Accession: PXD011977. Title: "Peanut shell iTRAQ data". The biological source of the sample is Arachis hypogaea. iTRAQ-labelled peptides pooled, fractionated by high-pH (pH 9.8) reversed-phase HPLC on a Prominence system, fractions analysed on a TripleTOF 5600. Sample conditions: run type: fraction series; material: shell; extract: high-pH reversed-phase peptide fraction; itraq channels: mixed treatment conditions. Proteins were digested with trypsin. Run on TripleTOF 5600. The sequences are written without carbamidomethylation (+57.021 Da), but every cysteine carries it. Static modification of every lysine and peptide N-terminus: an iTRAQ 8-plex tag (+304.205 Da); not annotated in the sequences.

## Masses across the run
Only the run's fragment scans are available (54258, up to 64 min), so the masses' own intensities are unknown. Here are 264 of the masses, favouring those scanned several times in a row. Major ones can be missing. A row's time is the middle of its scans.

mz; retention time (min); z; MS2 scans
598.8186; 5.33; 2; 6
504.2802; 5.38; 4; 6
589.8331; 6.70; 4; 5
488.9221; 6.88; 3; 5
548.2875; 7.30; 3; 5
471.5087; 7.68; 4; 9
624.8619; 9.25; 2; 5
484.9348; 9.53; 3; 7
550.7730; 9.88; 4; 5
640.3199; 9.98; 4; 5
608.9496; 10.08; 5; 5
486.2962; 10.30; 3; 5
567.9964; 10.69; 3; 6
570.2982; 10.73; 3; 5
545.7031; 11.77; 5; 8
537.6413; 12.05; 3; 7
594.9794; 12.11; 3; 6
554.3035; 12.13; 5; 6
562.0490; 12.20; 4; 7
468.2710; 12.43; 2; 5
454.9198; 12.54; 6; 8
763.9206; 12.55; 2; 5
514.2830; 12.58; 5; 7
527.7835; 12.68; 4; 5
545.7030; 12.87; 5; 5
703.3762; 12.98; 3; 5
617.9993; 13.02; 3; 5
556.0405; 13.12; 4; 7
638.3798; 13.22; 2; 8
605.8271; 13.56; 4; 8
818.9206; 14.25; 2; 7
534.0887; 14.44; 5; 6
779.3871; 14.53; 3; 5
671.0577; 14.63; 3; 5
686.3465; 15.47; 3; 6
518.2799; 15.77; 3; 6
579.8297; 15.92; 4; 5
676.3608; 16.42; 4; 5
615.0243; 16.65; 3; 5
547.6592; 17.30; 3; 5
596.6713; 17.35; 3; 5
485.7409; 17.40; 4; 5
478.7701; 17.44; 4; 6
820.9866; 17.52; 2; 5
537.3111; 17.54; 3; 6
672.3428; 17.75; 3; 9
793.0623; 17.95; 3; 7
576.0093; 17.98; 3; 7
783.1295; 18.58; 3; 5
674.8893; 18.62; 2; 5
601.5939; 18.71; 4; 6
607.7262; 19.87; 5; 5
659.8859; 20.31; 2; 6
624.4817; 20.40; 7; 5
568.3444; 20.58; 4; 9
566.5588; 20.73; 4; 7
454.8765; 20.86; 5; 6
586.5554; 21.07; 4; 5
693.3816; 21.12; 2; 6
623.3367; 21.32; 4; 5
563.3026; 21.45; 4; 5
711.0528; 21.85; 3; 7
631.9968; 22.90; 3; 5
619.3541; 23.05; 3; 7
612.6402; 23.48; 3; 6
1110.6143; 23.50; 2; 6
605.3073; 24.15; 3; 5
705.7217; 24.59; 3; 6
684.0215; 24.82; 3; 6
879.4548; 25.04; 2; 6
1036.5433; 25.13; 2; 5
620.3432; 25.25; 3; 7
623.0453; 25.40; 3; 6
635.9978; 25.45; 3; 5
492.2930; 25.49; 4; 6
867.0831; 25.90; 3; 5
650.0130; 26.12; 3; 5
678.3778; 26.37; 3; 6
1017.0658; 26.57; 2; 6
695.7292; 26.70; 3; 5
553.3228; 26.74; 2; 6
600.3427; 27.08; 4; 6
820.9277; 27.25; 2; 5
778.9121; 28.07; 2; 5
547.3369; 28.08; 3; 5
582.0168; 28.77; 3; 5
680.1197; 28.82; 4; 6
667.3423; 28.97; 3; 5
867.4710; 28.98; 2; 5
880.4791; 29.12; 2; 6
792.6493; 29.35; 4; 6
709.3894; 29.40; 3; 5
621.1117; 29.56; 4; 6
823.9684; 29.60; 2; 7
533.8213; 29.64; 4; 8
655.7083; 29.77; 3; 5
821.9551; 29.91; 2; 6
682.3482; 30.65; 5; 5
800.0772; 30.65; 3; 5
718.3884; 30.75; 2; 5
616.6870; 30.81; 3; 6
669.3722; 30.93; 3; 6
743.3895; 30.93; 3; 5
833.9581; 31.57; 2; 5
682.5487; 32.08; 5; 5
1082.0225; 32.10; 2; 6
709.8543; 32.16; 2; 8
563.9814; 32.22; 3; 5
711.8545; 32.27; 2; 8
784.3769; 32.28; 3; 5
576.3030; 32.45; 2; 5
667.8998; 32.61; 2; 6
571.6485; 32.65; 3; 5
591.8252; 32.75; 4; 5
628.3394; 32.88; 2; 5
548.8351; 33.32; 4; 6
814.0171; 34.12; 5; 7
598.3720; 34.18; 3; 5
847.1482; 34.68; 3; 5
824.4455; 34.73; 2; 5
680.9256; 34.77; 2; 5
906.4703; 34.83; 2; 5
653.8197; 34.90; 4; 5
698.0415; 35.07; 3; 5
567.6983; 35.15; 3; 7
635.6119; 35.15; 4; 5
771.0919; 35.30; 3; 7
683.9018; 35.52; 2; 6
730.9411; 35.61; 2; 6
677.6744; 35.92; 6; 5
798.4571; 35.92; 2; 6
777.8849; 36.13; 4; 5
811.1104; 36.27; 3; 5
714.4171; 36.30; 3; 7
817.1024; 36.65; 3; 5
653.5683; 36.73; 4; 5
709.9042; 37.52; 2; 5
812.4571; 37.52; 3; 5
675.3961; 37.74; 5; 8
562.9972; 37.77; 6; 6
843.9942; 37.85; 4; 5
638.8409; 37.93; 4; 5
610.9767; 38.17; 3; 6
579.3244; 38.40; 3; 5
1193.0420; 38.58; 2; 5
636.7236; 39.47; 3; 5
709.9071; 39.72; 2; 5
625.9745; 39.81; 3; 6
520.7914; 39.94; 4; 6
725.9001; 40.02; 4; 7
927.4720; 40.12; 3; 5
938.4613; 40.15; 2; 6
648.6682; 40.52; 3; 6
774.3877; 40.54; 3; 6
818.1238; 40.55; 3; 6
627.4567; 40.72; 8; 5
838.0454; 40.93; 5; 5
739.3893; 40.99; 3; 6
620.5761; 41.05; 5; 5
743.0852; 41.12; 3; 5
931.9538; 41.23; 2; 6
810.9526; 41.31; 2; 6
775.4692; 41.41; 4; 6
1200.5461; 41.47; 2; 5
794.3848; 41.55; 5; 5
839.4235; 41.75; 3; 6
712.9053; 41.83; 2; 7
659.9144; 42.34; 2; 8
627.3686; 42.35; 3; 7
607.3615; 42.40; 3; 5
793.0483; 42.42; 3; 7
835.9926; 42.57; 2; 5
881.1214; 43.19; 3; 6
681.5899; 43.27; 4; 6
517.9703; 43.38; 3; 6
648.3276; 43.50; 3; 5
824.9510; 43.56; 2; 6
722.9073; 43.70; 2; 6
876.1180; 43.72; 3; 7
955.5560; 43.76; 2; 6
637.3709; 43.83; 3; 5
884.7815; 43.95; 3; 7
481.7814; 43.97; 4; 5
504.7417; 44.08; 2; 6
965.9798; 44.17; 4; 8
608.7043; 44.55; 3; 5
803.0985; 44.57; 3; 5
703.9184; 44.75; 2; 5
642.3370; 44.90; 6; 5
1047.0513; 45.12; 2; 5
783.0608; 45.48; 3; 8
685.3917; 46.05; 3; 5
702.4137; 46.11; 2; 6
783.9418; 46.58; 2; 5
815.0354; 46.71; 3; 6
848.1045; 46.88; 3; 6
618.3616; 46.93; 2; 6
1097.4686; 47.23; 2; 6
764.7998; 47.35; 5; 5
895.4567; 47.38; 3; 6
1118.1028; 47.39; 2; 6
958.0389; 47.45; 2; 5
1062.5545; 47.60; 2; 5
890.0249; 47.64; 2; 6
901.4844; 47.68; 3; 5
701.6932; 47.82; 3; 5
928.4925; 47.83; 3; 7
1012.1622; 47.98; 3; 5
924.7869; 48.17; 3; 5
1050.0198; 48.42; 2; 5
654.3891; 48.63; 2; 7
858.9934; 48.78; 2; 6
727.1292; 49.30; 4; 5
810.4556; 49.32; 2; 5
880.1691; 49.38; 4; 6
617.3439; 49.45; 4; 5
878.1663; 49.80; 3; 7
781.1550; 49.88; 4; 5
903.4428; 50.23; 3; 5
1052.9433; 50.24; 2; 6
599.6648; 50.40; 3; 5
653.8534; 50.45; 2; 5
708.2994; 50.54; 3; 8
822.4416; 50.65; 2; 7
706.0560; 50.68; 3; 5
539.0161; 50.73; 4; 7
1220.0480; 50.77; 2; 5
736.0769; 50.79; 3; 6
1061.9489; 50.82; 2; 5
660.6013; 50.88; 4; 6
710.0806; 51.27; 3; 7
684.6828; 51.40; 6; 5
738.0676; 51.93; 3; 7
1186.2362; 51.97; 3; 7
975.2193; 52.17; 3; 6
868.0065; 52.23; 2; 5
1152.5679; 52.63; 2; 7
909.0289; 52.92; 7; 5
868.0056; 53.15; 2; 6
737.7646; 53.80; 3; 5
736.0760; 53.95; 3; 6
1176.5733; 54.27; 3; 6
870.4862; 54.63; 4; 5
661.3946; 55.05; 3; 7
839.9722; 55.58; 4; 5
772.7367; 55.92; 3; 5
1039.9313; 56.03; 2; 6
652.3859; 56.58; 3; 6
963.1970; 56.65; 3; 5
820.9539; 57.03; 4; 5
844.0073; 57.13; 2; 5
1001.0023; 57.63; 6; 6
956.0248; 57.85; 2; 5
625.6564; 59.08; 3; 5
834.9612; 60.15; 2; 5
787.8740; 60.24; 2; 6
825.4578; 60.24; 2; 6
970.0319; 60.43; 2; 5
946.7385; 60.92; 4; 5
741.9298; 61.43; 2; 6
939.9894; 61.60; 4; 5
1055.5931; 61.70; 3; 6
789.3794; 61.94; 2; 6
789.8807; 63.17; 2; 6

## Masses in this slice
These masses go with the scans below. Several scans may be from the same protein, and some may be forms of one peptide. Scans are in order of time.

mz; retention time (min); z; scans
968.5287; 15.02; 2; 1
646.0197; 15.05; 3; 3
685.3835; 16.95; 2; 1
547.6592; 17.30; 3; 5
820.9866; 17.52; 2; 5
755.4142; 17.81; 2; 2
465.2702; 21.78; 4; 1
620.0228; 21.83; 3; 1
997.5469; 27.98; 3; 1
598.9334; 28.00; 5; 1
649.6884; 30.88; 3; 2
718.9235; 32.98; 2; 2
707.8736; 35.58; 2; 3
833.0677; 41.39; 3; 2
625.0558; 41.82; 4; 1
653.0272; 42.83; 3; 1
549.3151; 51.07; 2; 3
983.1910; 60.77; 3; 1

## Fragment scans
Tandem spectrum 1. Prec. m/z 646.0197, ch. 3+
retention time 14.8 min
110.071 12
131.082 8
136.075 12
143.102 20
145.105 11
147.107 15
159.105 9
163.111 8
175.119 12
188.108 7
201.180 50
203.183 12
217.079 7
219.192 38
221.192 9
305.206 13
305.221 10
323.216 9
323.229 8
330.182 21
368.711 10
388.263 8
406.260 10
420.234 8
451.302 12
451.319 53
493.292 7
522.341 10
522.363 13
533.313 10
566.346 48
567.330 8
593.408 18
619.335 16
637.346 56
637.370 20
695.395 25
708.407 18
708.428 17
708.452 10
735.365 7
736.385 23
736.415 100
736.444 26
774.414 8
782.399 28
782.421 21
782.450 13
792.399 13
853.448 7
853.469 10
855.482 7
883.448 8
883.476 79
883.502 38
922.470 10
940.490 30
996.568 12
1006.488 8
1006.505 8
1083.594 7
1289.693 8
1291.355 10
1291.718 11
Identified fragments:
451.319  y1 +K
566.346  y2 +D
695.395  y3 +E
782.421  y4 +S
940.490  y6 +SA
406.260  b1 +T
493.292  b2 +S
637.346  b4 +SG
736.415  b5 +V
883.476  b6 +F
996.568  b7 +I
1083.594  b8 +S
619.335  b4-H2O
Candidate: TSSGVFISASEDK
Reliability: high

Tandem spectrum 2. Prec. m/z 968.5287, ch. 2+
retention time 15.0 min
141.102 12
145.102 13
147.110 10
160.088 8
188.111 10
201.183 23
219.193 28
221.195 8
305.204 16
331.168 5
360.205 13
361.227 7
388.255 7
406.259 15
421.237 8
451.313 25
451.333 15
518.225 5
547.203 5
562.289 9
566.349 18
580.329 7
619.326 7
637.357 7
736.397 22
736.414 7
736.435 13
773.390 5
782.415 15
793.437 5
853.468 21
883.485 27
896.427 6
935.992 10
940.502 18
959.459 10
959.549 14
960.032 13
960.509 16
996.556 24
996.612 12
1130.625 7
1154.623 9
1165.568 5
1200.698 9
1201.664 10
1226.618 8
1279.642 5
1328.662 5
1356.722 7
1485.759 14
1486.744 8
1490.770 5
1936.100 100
Same neutral mass as scan 1, in a different charge state and at about the same time. Shared peaks include scan 1's b4, b5, b6, b7, y1, y2, y4 and y6.
Identified fragments:
451.313  y1 +K
566.349  y2 +D
782.415  y4 +SE
853.468  y5 +A
940.502  y6 +S
1356.722  y10
406.259  b1 +T
580.329  b3 +SS
637.357  b4 +G
736.414  b5 +V
883.485  b6 +F
996.556  b7 +I
1154.623  b9 +SA
1485.759  b12 +SED
619.326  b4-H2O
960.032  precursor-NH3++
Candidate: TSSGVFISASEDK
Reliability: high

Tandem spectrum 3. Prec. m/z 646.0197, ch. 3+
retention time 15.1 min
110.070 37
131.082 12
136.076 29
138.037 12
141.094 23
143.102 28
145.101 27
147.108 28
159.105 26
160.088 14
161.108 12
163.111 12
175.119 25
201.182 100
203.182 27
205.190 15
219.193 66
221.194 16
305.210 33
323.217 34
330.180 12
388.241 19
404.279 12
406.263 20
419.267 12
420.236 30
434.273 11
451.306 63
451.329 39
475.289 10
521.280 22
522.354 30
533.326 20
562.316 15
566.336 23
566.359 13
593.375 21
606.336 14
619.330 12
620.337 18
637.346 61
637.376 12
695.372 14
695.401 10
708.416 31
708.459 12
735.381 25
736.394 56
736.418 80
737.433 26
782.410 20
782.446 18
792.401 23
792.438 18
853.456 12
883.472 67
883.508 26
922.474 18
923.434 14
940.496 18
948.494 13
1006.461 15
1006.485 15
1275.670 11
Same precursor as scan 1 and at about the same time. The peaks in common include scan 1's b1, b4, b5, b6, y2, y3, y4 and y6.
Identified fragments:
566.336  y2 +DK
695.401  y3 +E
782.410  y4 +S
853.456  y5 +A
940.496  y6 +S
406.263  b1 +T
637.346  b4 +SSG
736.418  b5 +V
883.472  b6 +F
922.474  y6-H2O
475.289  b2-H2O
562.316  b3-H2O
619.330  b4-H2O
708.416  a5
Candidate: TSSGVFISASEDK
Reliability: high

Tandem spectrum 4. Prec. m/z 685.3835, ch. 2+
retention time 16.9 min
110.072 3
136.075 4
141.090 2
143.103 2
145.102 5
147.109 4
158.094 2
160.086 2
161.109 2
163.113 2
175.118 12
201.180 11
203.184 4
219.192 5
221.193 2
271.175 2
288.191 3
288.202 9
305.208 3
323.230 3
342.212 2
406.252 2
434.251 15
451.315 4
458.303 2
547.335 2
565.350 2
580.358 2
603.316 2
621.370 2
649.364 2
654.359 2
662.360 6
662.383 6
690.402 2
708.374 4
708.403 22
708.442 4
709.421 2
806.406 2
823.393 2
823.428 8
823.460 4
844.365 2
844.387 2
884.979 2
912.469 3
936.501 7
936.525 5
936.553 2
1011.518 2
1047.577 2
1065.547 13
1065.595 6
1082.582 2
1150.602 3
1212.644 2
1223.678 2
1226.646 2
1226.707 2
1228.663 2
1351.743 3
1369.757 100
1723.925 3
Identified fragments:
175.118  y1 +R
288.202  y2 +L
458.303  y4 +VA
621.370  y5 +Y
708.403  y6 +S
823.428  y7 +N[Deamidated]
936.525  y8 +L
434.251  b1 +E
547.335  b2 +L
662.360  b3 +N[Deamidated]
912.469  b5 +SY
1011.518  b6 +V
1082.582  b7 +A
158.094  y1-NH3
271.175  y2-NH3
342.212  y3-NH3
690.402  y6-H2O
806.406  y7-NH3
1065.547  b7-NH3
1369.757  precursor
136.075  imm(Y)
Candidate: ELN[Deamidated]SYVALR
Reliability: high

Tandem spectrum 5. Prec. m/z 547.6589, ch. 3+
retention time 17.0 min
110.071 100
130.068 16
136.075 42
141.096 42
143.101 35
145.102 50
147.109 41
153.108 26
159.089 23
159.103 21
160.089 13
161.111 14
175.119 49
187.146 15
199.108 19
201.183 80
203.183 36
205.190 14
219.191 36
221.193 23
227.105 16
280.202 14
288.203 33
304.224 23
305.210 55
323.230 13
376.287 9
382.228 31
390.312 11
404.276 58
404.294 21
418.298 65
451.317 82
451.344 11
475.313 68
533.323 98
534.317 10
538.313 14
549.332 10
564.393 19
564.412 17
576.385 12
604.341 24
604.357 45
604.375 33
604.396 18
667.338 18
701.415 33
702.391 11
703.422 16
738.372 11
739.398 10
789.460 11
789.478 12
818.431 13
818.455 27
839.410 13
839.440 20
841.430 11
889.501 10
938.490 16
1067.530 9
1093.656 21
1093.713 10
Identified fragments:
451.317  y1 +K
564.393  y2 +I
418.298  b1 +I
533.323  b2 +D
604.357  b3 +A
703.422  b4 +V
818.455  b5 +D
889.501  b6 +A
305.210  intact tag
Candidate: IDAVDASTIK
Reliability: high
Further peaks fit a co-eluting peptide: VAPEVTAEYTVR [z=3] - y1 175.119, y5 667.338, b4 701.415, y6 738.372, y8 938.490, y9 1067.530

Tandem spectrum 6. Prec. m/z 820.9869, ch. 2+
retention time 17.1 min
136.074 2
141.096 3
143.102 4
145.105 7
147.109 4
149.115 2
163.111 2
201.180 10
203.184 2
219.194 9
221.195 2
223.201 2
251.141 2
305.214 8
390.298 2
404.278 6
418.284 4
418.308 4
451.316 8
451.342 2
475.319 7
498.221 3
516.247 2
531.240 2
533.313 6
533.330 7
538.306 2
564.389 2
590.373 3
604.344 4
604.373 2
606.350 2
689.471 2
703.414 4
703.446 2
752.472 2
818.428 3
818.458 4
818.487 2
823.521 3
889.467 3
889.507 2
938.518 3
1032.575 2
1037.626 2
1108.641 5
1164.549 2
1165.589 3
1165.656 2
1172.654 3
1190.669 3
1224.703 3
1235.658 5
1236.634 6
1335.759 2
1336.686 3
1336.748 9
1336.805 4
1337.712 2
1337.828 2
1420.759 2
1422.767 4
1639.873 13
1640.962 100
The same neutral mass as scan 5, at another charge and at about the same time. Recurring here: that scan's b2, b5, b6 and y1.
Identified fragments:
451.316  y1 +K
752.472  y4 +STI
823.521  y5 +A
1037.626  y7 +VD
1108.641  y8 +A
533.330  b2 +ID
818.458  b5 +AVD
889.507  b6 +A
1190.669  b9 +STI
1172.654  b9-H2O
390.298  a1
1640.962  precursor
305.214  intact tag
Candidate: IDAVDASTIK
Reliability: fairly high

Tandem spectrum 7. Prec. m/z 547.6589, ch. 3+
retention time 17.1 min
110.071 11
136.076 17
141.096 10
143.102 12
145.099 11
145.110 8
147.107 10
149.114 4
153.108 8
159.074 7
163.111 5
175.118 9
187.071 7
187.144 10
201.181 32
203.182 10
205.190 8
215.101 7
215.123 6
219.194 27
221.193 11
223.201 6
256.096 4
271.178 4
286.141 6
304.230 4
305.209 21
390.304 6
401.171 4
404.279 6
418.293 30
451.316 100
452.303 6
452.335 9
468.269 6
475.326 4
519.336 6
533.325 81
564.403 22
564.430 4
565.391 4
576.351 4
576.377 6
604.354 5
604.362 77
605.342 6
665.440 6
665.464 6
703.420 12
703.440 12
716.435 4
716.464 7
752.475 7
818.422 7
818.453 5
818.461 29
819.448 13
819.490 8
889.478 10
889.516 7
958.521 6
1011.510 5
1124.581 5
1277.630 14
Same precursor as scan 5 and at about the same time. Shared peaks include scan 5's b1, b2, b3, b4, b5, y1 and y2.
Identified fragments:
451.316  y1 +K
564.403  y2 +I
665.440  y3 +T
752.475  y4 +S
418.293  b1 +I
533.325  b2 +D
604.362  b3 +A
703.420  b4 +V
818.453  b5 +D
889.478  b6 +A
958.521  b7-H2O
390.304  a1
576.377  a3
159.074  int. AS
187.071  int. DA
215.101  int. VD
305.209  intact tag
Candidate: IDAVDASTIK
Reliability: high

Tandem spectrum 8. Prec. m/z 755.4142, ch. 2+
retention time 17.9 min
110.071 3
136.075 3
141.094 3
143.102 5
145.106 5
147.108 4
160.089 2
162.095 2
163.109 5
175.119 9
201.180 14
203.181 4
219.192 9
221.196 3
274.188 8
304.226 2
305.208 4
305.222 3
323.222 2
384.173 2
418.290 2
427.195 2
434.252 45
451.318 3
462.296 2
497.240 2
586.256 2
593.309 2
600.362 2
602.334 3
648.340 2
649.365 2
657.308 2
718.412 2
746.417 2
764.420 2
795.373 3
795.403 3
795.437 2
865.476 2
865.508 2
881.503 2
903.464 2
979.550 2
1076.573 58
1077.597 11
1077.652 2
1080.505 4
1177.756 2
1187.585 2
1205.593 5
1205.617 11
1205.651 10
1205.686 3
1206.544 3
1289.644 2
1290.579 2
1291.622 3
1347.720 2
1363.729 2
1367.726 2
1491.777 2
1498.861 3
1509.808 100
Identified fragments:
175.119  y1 +R
274.188  y2 +V
648.340  y6
795.403  y7 +F
1076.573  y10 +PAI
434.252  b1 +E
602.334  b3 +PA
746.417  precursor-H2O++
Candidate: EPAIFTGSEVR
Reliability: high

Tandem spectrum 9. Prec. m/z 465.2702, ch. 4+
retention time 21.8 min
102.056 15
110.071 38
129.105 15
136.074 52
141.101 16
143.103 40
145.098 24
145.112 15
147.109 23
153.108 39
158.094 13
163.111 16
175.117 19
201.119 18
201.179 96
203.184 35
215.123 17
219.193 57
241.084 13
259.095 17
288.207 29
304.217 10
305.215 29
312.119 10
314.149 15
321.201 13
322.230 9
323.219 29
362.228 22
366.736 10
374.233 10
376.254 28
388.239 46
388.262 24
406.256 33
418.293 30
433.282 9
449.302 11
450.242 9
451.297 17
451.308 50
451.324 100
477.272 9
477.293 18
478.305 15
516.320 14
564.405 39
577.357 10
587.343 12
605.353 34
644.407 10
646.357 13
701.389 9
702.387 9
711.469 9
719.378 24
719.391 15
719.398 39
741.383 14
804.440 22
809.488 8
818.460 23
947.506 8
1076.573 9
Identified fragments:
451.324  y1 +K
564.405  y2 +I
711.469  y3 +F
406.256  b1 +T
477.293  b2 +A
605.353  b3 +Q
719.398  b4 +N
818.460  b5 +V
947.506  b6 +E
1076.573  b7 +E
587.343  b3-H2O
701.389  b4-H2O
449.302  a2
577.357  a3
102.056  imm(E)
Candidate: TAQNVEEAFIK
Reliability: high

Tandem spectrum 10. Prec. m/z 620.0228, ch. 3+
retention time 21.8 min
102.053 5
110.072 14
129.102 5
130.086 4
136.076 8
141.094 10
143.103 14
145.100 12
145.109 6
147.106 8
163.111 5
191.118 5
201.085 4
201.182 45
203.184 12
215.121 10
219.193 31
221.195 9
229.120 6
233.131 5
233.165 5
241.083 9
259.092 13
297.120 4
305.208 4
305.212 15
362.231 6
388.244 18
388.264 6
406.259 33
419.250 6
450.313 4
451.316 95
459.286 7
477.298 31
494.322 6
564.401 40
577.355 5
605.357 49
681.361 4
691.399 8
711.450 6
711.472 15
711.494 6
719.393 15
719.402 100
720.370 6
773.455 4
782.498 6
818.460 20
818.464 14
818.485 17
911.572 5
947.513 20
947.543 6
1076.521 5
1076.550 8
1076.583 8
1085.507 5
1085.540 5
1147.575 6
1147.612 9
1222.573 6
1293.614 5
The same neutral mass as scan 9, in a different charge state and at about the same time. Recurring here: scan 9's b3, b4, b5, b6, b7, y1, y2 and y3.
Identified fragments:
451.316  y1 +K
564.401  y2 +I
711.472  y3 +F
782.498  y4 +A
406.259  b1 +T
477.298  b2 +A
605.357  b3 +Q
719.402  b4 +N
818.464  b5 +V
947.513  b6 +E
1076.550  b7 +E
1147.575  b8 +A
459.286  b2-H2O
577.355  a3
691.399  a4
201.085  int. EA
229.120  int. VE
241.083  int. EE-H2O
259.092  int. EE
102.053  imm(E)
305.212  intact tag
Candidate: TAQNVEEAFIK
Reliability: high

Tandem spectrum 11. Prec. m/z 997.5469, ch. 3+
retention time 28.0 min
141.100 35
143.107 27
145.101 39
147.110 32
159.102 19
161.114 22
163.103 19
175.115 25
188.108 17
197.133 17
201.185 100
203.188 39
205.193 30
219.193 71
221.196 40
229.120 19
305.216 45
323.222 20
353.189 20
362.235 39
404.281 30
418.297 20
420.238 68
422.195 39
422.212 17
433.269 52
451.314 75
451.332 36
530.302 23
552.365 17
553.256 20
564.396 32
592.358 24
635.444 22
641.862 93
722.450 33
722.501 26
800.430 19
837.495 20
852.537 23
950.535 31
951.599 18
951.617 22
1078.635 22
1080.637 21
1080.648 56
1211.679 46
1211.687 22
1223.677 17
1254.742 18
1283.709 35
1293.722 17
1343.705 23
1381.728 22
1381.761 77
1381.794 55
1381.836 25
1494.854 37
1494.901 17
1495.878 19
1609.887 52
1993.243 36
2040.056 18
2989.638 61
Identified fragments:
451.314  y1 +K
564.396  y2 +I
635.444  y3 +A
837.495  y5 +DS
1223.677  y9
1381.761  y11 +SA
2040.056  y17
420.238  b1 +D
852.537  b2 +K
951.617  b3 +V
1080.648  b4 +E
1211.687  b5 +M
641.862  b6++ +A
1381.794  b7 +V
1494.901  b8 +L
1609.887  b9 +N[Deamidated]
Candidate: DKVEMAVLN[Deamidated]SAGSELDSAIK
Reliability: medium
Could also be: DKVEMAVLNSAGSELDSAIK with an M+1 precursor [very low]
The 1 Da shift has two readings: isotope or deamidation.

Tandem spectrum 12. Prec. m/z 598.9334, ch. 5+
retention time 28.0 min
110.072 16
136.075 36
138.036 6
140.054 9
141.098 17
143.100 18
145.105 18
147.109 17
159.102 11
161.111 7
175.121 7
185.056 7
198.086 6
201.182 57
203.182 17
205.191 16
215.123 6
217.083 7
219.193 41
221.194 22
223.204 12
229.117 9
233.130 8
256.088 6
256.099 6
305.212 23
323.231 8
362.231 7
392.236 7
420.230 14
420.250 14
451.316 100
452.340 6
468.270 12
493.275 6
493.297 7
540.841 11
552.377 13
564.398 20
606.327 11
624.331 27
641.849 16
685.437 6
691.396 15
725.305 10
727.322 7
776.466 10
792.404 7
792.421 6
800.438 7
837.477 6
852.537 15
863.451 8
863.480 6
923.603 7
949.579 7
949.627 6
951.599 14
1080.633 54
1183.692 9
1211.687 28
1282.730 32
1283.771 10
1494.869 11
Identified fragments:
451.316  y1 +K
564.398  y2 +I
837.477  y5 +DSA
420.230  b1 +D
852.537  b2 +K
951.599  b3 +V
1080.633  b4 +E
1211.687  b5 +M
1282.730  b6 +A
691.396  b7++ +V
1494.869  b8 +L
392.236  a1
923.603  a3
1183.692  a5
305.212  intact tag
Candidate: DKVEMAVLN[Deamidated]SAGSELDSAIK
Reliability: medium
Could also be: DKVEMAVLNSAGSELDSAIK with an M+1 precursor [very low]
The 1 Da shift has two readings: isotope or deamidation.

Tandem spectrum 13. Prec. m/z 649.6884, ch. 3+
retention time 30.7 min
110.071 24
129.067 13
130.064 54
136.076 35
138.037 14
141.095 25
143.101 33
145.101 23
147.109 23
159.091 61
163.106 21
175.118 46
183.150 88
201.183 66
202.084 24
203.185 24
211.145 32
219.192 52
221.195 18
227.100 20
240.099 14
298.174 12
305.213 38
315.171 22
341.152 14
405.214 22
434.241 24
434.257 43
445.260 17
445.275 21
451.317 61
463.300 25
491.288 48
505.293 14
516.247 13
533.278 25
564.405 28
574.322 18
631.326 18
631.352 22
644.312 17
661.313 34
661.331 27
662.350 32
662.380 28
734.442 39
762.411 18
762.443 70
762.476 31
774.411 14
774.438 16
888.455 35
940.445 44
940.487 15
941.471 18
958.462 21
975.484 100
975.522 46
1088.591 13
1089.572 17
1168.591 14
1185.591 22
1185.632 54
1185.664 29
Identified fragments:
175.118  y1 +R
405.214  y3 +TE
533.278  y4 +Q
661.331  y5 +Q
774.411  y6 +L
888.455  y7 +N
975.484  y8 +S
1088.591  y9 +L
1185.632  y10 +P
491.288  b1 +W
762.443  b4 +TGI
516.247  y4-NH3
644.312  y5-NH3
958.462  y8-NH3
1168.591  y10-NH3
574.322  b2-H2O
631.352  b3-H2O
463.300  a1
298.174  int. PLS
159.091  imm(W)
305.213  intact tag
Candidate: WTGIPLSNLQQTER
Reliability: high

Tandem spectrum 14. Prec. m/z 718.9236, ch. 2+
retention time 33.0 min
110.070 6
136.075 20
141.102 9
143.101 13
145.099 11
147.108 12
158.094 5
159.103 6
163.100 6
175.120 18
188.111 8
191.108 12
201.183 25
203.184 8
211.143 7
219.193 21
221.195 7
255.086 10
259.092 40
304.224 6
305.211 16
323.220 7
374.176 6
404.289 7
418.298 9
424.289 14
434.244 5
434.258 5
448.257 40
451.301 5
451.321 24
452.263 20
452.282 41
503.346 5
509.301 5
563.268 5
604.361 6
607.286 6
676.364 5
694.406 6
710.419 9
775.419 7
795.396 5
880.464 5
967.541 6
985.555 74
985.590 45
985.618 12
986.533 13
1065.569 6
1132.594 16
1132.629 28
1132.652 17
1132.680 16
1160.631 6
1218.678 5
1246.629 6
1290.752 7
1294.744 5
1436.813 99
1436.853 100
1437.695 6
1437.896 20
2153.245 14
Identified fragments:
175.120  y1 +R
448.257  y4 +SSV
563.268  y5 +D
676.364  y6 +L
775.419  y7 +V
985.555  y9 +PL
452.282  b1 +F
158.094  y1-NH3
967.541  y9-H2O
424.289  a1
710.419  precursor-NH3++
1436.853  precursor
305.211  intact tag
Candidate: FPLVLDSSVR
Reliability: high

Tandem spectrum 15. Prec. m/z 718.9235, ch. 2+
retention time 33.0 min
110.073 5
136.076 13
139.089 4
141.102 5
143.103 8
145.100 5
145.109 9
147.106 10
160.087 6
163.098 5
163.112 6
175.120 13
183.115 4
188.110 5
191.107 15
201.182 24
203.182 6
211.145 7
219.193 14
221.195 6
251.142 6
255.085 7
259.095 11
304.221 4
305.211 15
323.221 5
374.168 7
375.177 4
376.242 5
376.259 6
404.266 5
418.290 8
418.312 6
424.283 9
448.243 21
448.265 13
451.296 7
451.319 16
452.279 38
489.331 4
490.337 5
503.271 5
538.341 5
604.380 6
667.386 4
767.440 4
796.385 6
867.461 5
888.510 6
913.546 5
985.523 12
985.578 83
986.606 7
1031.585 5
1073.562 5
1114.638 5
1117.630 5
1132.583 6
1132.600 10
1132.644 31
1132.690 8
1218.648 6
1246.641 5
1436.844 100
Same precursor as scan 14 and at about the same time. Recurring here: that scan's b1, y1 and y9.
Identified fragments:
175.120  y1 +R
448.243  y4 +SSV
888.510  y8
985.578  y9 +P
452.279  b1 +F
424.283  a1
1436.844  precursor
305.211  intact tag
Candidate: FPLVLDSSVR
Reliability: fairly high

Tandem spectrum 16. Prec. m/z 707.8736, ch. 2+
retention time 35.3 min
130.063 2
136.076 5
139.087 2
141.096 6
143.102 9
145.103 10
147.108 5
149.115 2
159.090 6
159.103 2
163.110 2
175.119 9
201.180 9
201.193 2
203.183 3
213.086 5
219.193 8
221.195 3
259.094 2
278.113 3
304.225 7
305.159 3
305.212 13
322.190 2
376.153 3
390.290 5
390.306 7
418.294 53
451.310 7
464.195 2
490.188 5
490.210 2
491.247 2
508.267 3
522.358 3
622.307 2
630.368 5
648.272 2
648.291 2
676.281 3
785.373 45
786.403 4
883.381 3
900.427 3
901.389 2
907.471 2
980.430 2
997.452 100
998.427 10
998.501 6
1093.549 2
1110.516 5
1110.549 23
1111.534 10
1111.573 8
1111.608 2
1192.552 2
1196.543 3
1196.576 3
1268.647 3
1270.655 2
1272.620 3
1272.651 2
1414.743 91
Identified fragments:
175.119  y1 +R
322.190  y2 +F
508.267  y3 +W
622.307  y4 +N
785.373  y5 +Y
997.452  y7 +PD
418.294  b1 +L
630.368  b3 +PD
907.471  b5 +YN
1093.549  b6 +W
305.159  y2-NH3
491.247  y3-NH3
883.381  y6-NH3
980.430  y7-NH3
390.306  a1
1414.743  precursor
213.086  int. PD
278.113  int. YN
464.195  int. YNW
490.188  int. PDYN
136.076  imm(Y)
159.090  imm(W)
305.212  intact tag
Candidate: LPDYNWFR
Reliability: high

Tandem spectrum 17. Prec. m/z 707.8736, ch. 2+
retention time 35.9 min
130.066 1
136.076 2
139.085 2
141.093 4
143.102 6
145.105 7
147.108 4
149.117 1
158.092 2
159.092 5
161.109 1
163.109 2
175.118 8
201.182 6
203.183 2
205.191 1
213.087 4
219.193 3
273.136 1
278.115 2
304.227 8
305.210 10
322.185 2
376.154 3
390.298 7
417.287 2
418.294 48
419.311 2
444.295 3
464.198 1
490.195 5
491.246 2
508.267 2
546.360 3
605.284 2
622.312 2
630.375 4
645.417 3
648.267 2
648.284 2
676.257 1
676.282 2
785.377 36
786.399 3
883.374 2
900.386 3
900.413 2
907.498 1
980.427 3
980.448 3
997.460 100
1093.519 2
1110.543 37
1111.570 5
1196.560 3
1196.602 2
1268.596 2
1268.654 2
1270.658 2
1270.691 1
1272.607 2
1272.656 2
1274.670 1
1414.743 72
Same precursor as scan 16. Shared peaks include scan 16's b1, b3, y1, y2, y3, y4, y5 and y7.
Identified fragments:
175.118  y1 +R
322.185  y2 +F
508.267  y3 +W
622.312  y4 +N
785.377  y5 +Y
900.413  y6 +D
997.460  y7 +P
418.294  b1 +L
630.375  b3 +PD
907.498  b5 +YN
158.092  y1-NH3
491.246  y3-NH3
605.284  y4-NH3
883.374  y6-NH3
980.427  y7-NH3
390.298  a1
1414.743  precursor
213.087  int. PD
278.115  int. YN
376.154  int. PDY
490.195  int. PDYN
136.076  imm(Y)
159.092  imm(W)
Candidate: LPDYNWFR
Reliability: high

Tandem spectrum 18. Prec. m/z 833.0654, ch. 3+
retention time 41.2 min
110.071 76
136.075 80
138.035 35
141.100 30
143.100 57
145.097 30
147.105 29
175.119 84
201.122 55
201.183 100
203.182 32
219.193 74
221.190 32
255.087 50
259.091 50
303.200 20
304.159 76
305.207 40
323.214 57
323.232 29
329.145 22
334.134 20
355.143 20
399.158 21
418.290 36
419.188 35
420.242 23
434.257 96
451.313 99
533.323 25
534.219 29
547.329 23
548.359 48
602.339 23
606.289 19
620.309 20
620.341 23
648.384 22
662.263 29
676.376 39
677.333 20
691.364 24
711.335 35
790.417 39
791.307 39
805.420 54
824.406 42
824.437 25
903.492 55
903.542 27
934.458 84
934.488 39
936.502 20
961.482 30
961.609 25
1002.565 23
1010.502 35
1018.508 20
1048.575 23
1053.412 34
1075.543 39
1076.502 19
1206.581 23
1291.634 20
Identified fragments:
175.119  y1 +R
711.335  y6
824.437  y7 +L
961.482  y8 +H
1018.508  y9 +G
1075.543  y10 +G
1206.581  y11 +M
434.257  b1 +E
547.329  b2 +L
676.376  b3 +E
805.420  b4 +E
934.458  b5 +E
1291.634  b8 +IEN[Deamidated]
648.384  a3
110.071  imm(H)
136.075  imm(Y)
Candidate: ELEEEIEN[Deamidated]MGGHLNAYTSR
Reliability: medium
Could also be: ELEEEIENMGGHLNAYTSR with an M+1 precursor [very low]
The 1 Da shift has two readings: isotope or deamidation.

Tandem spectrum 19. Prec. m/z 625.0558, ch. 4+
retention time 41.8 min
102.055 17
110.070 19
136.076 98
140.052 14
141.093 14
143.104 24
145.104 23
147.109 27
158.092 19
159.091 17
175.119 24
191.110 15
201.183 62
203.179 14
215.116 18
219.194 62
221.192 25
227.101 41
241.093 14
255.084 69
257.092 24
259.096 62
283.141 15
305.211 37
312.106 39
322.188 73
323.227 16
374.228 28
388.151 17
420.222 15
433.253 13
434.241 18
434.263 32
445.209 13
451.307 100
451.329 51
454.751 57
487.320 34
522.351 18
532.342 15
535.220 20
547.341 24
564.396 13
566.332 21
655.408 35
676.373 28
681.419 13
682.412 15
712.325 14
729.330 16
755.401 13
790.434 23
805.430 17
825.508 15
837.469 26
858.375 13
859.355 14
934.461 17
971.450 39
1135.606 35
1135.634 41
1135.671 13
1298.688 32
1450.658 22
Identified fragments:
175.119  y1 +R
434.263  b1 +E
547.341  b2 +L
676.373  b3 +E
805.430  b4 +E
934.461  b5 +E
158.092  y1-NH3
102.055  imm(E)
110.070  imm(H)
136.076  imm(Y)
305.211  intact tag
Candidate: ELEEEIENMGGHLNAYTSR with an M+1 precursor
Reliability: very low
Could also be: ELEEEIENMGGHLN[Deamidated]AYTSR [very low]
The 1 Da shift has two readings: isotope or deamidation.

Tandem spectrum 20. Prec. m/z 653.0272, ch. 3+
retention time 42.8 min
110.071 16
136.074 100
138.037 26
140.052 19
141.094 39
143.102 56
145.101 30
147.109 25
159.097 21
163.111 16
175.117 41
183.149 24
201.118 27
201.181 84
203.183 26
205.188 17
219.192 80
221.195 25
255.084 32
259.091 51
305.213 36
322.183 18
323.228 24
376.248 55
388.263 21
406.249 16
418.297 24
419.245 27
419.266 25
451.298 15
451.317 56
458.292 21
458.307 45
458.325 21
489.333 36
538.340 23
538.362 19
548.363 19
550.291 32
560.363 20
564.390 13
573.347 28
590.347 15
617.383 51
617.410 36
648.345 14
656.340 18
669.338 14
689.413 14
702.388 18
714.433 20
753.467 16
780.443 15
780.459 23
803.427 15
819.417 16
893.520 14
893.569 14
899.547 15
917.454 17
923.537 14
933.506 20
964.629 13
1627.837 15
Identified fragments:
175.117  y1 +R
458.307  y4 +ALV
702.388  y6 +EN[Deamidated]
803.427  y7 +T
917.454  y8 +N
376.248  b1 +A
489.333  b2 +L
560.363  b3 +A
617.383  b4 +G
780.459  b5 +Y
136.074  imm(Y)
305.213  intact tag
Candidate: ALAGYLFNTEN[Deamidated]ALVR
Reliability: high

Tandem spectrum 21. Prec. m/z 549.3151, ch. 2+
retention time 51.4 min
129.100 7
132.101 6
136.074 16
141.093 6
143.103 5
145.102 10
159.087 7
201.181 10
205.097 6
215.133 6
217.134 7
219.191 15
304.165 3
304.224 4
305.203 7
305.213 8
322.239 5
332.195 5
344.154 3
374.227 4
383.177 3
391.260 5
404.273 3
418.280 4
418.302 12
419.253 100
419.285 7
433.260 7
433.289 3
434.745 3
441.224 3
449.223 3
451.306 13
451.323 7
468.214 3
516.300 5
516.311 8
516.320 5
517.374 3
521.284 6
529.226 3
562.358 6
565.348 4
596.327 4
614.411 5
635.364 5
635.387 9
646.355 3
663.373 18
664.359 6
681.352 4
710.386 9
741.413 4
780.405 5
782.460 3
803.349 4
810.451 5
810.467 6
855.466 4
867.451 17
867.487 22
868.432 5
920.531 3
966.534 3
Identified fragments:
132.101  y1 +L
419.253  b1 +N
516.311  b2 +P
663.373  b3 +F
810.451  b4 +F
867.451  b5 +G
966.534  b6 +V
646.355  b3-NH3
391.260  a1
635.387  a3
304.165  int. FGV
305.213  intact tag
Candidate: NPFFGVL
Reliability: high

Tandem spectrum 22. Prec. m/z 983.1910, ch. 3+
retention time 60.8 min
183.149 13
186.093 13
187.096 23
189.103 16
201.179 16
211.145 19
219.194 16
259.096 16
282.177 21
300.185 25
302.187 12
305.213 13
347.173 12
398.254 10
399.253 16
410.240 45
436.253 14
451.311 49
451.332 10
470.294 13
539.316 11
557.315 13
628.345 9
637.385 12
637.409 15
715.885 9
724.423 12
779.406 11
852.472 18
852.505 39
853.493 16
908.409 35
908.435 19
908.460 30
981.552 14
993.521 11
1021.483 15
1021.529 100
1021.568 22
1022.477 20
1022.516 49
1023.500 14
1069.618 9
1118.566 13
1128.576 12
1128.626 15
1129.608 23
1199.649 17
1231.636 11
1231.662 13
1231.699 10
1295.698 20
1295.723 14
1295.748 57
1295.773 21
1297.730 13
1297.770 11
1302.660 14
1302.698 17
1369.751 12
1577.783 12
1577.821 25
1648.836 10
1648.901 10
Identified fragments:
451.311  y1 +K
637.409  y2 +W
724.423  y3 +S
852.472  y5 +GA
1199.649  y8 +AFE
1369.751  y10 +AV
436.253  b1 +M
779.406  b4 +LDD
908.435  b5 +E
1021.529  b6 +I
1118.566  b7 +P
1231.662  b8 +L
1302.698  b9 +A
1577.821  b11 +QF
1648.836  b12 +A
993.521  a6
347.173  int. AQF
410.240  int. PLAQ
628.345  int. PLAQFA
305.213  intact tag
Candidate: MLDDEIPLAQFAVAFEGASWK with an M+1 precursor
Reliability: high

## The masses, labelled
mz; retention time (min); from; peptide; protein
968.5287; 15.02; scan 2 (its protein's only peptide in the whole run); TSSGVFISASEDK; procollagen-proline 4-dioxygenase (A0A445ETF6) (rests on one peptide)
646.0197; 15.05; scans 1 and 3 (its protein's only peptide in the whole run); TSSGVFISASEDK; procollagen-proline 4-dioxygenase (A0A445ETF6) (rests on one peptide)
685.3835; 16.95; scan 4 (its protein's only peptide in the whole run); ELN[Deamidated]SYVALR; t-SNARE coiled-coil homology domain-containing protein (A0A445DUH0) (rests on one peptide)
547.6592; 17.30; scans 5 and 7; IDAVDASTIK; mitochondrial processing peptidase (A0A445CG04)
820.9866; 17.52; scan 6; IDAVDASTIK; mitochondrial processing peptidase (A0A445CG04)
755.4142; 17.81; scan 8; EPAIFTGSEVR; mitochondrial processing peptidase (A0A445CG04)
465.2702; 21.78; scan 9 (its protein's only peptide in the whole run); TAQNVEEAFIK; Ras-related protein RABB1b (A0A444X9K3) (rests on one peptide)
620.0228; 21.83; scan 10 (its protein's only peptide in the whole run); TAQNVEEAFIK; Ras-related protein RABB1b (A0A444X9K3) (rests on one peptide)
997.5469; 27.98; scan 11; DKVEMAVLN[Deamidated]SAGSELDSAIK (uncertain); UBA domain-containing protein (A0A444ZRV1)
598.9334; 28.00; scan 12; DKVEMAVLN[Deamidated]SAGSELDSAIK (uncertain); UBA domain-containing protein (A0A444ZRV1)
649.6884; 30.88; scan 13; WTGIPLSNLQQTER; Clp R domain-containing protein (A0A444X5V2)
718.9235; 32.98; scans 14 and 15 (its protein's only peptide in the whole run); FPLVLDSSVR; Tyrosinase copper-binding domain-containing protein (A0A444WYG1) (rests on one peptide)
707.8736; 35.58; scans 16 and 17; LPDYNWFR; mitochondrial processing peptidase (A0A445CG04)
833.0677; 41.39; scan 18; ELEEEIEN[Deamidated]MGGHLNAYTSR (uncertain); mitochondrial processing peptidase (A0A445CG04)
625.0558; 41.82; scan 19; ELEEEIENMGGHLNAYTSR with an M+1 precursor (only a guess); mitochondrial processing peptidase (A0A445CG04), if the peptide is right
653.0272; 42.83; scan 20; ALAGYLFNTEN[Deamidated]ALVR; Clp R domain-containing protein (A0A444X5V2)
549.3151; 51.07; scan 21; NPFFGVL; UBA domain-containing protein (A0A444ZRV1)
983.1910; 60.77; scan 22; MLDDEIPLAQFAVAFEGASWK with an M+1 precursor; mitochondrial processing peptidase (A0A445CG04)

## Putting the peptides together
- Scans 5, 6, 7, 8, 16, 17, 18 and 22: 5 peptides of mitochondrial processing peptidase (Ahy_A07g036377, A0A445CG04). These scans cover residues 157-175, 316-347, 483-492 and 515-522 of its 530 residues. Scan 19 may belong here too.
- Scans 11, 12 and 21: 2 peptides of UBA domain-containing protein (Ahy_B03g061739, A0A444ZRV1). These scans cover residues 390-416 of its 416 residues.
- Scans 13 and 20: 2 peptides of Clp R domain-containing protein (Ahy_B10g104581, A0A444X5V2). These scans cover residues 634-647 and 708-722 of its 978 residues.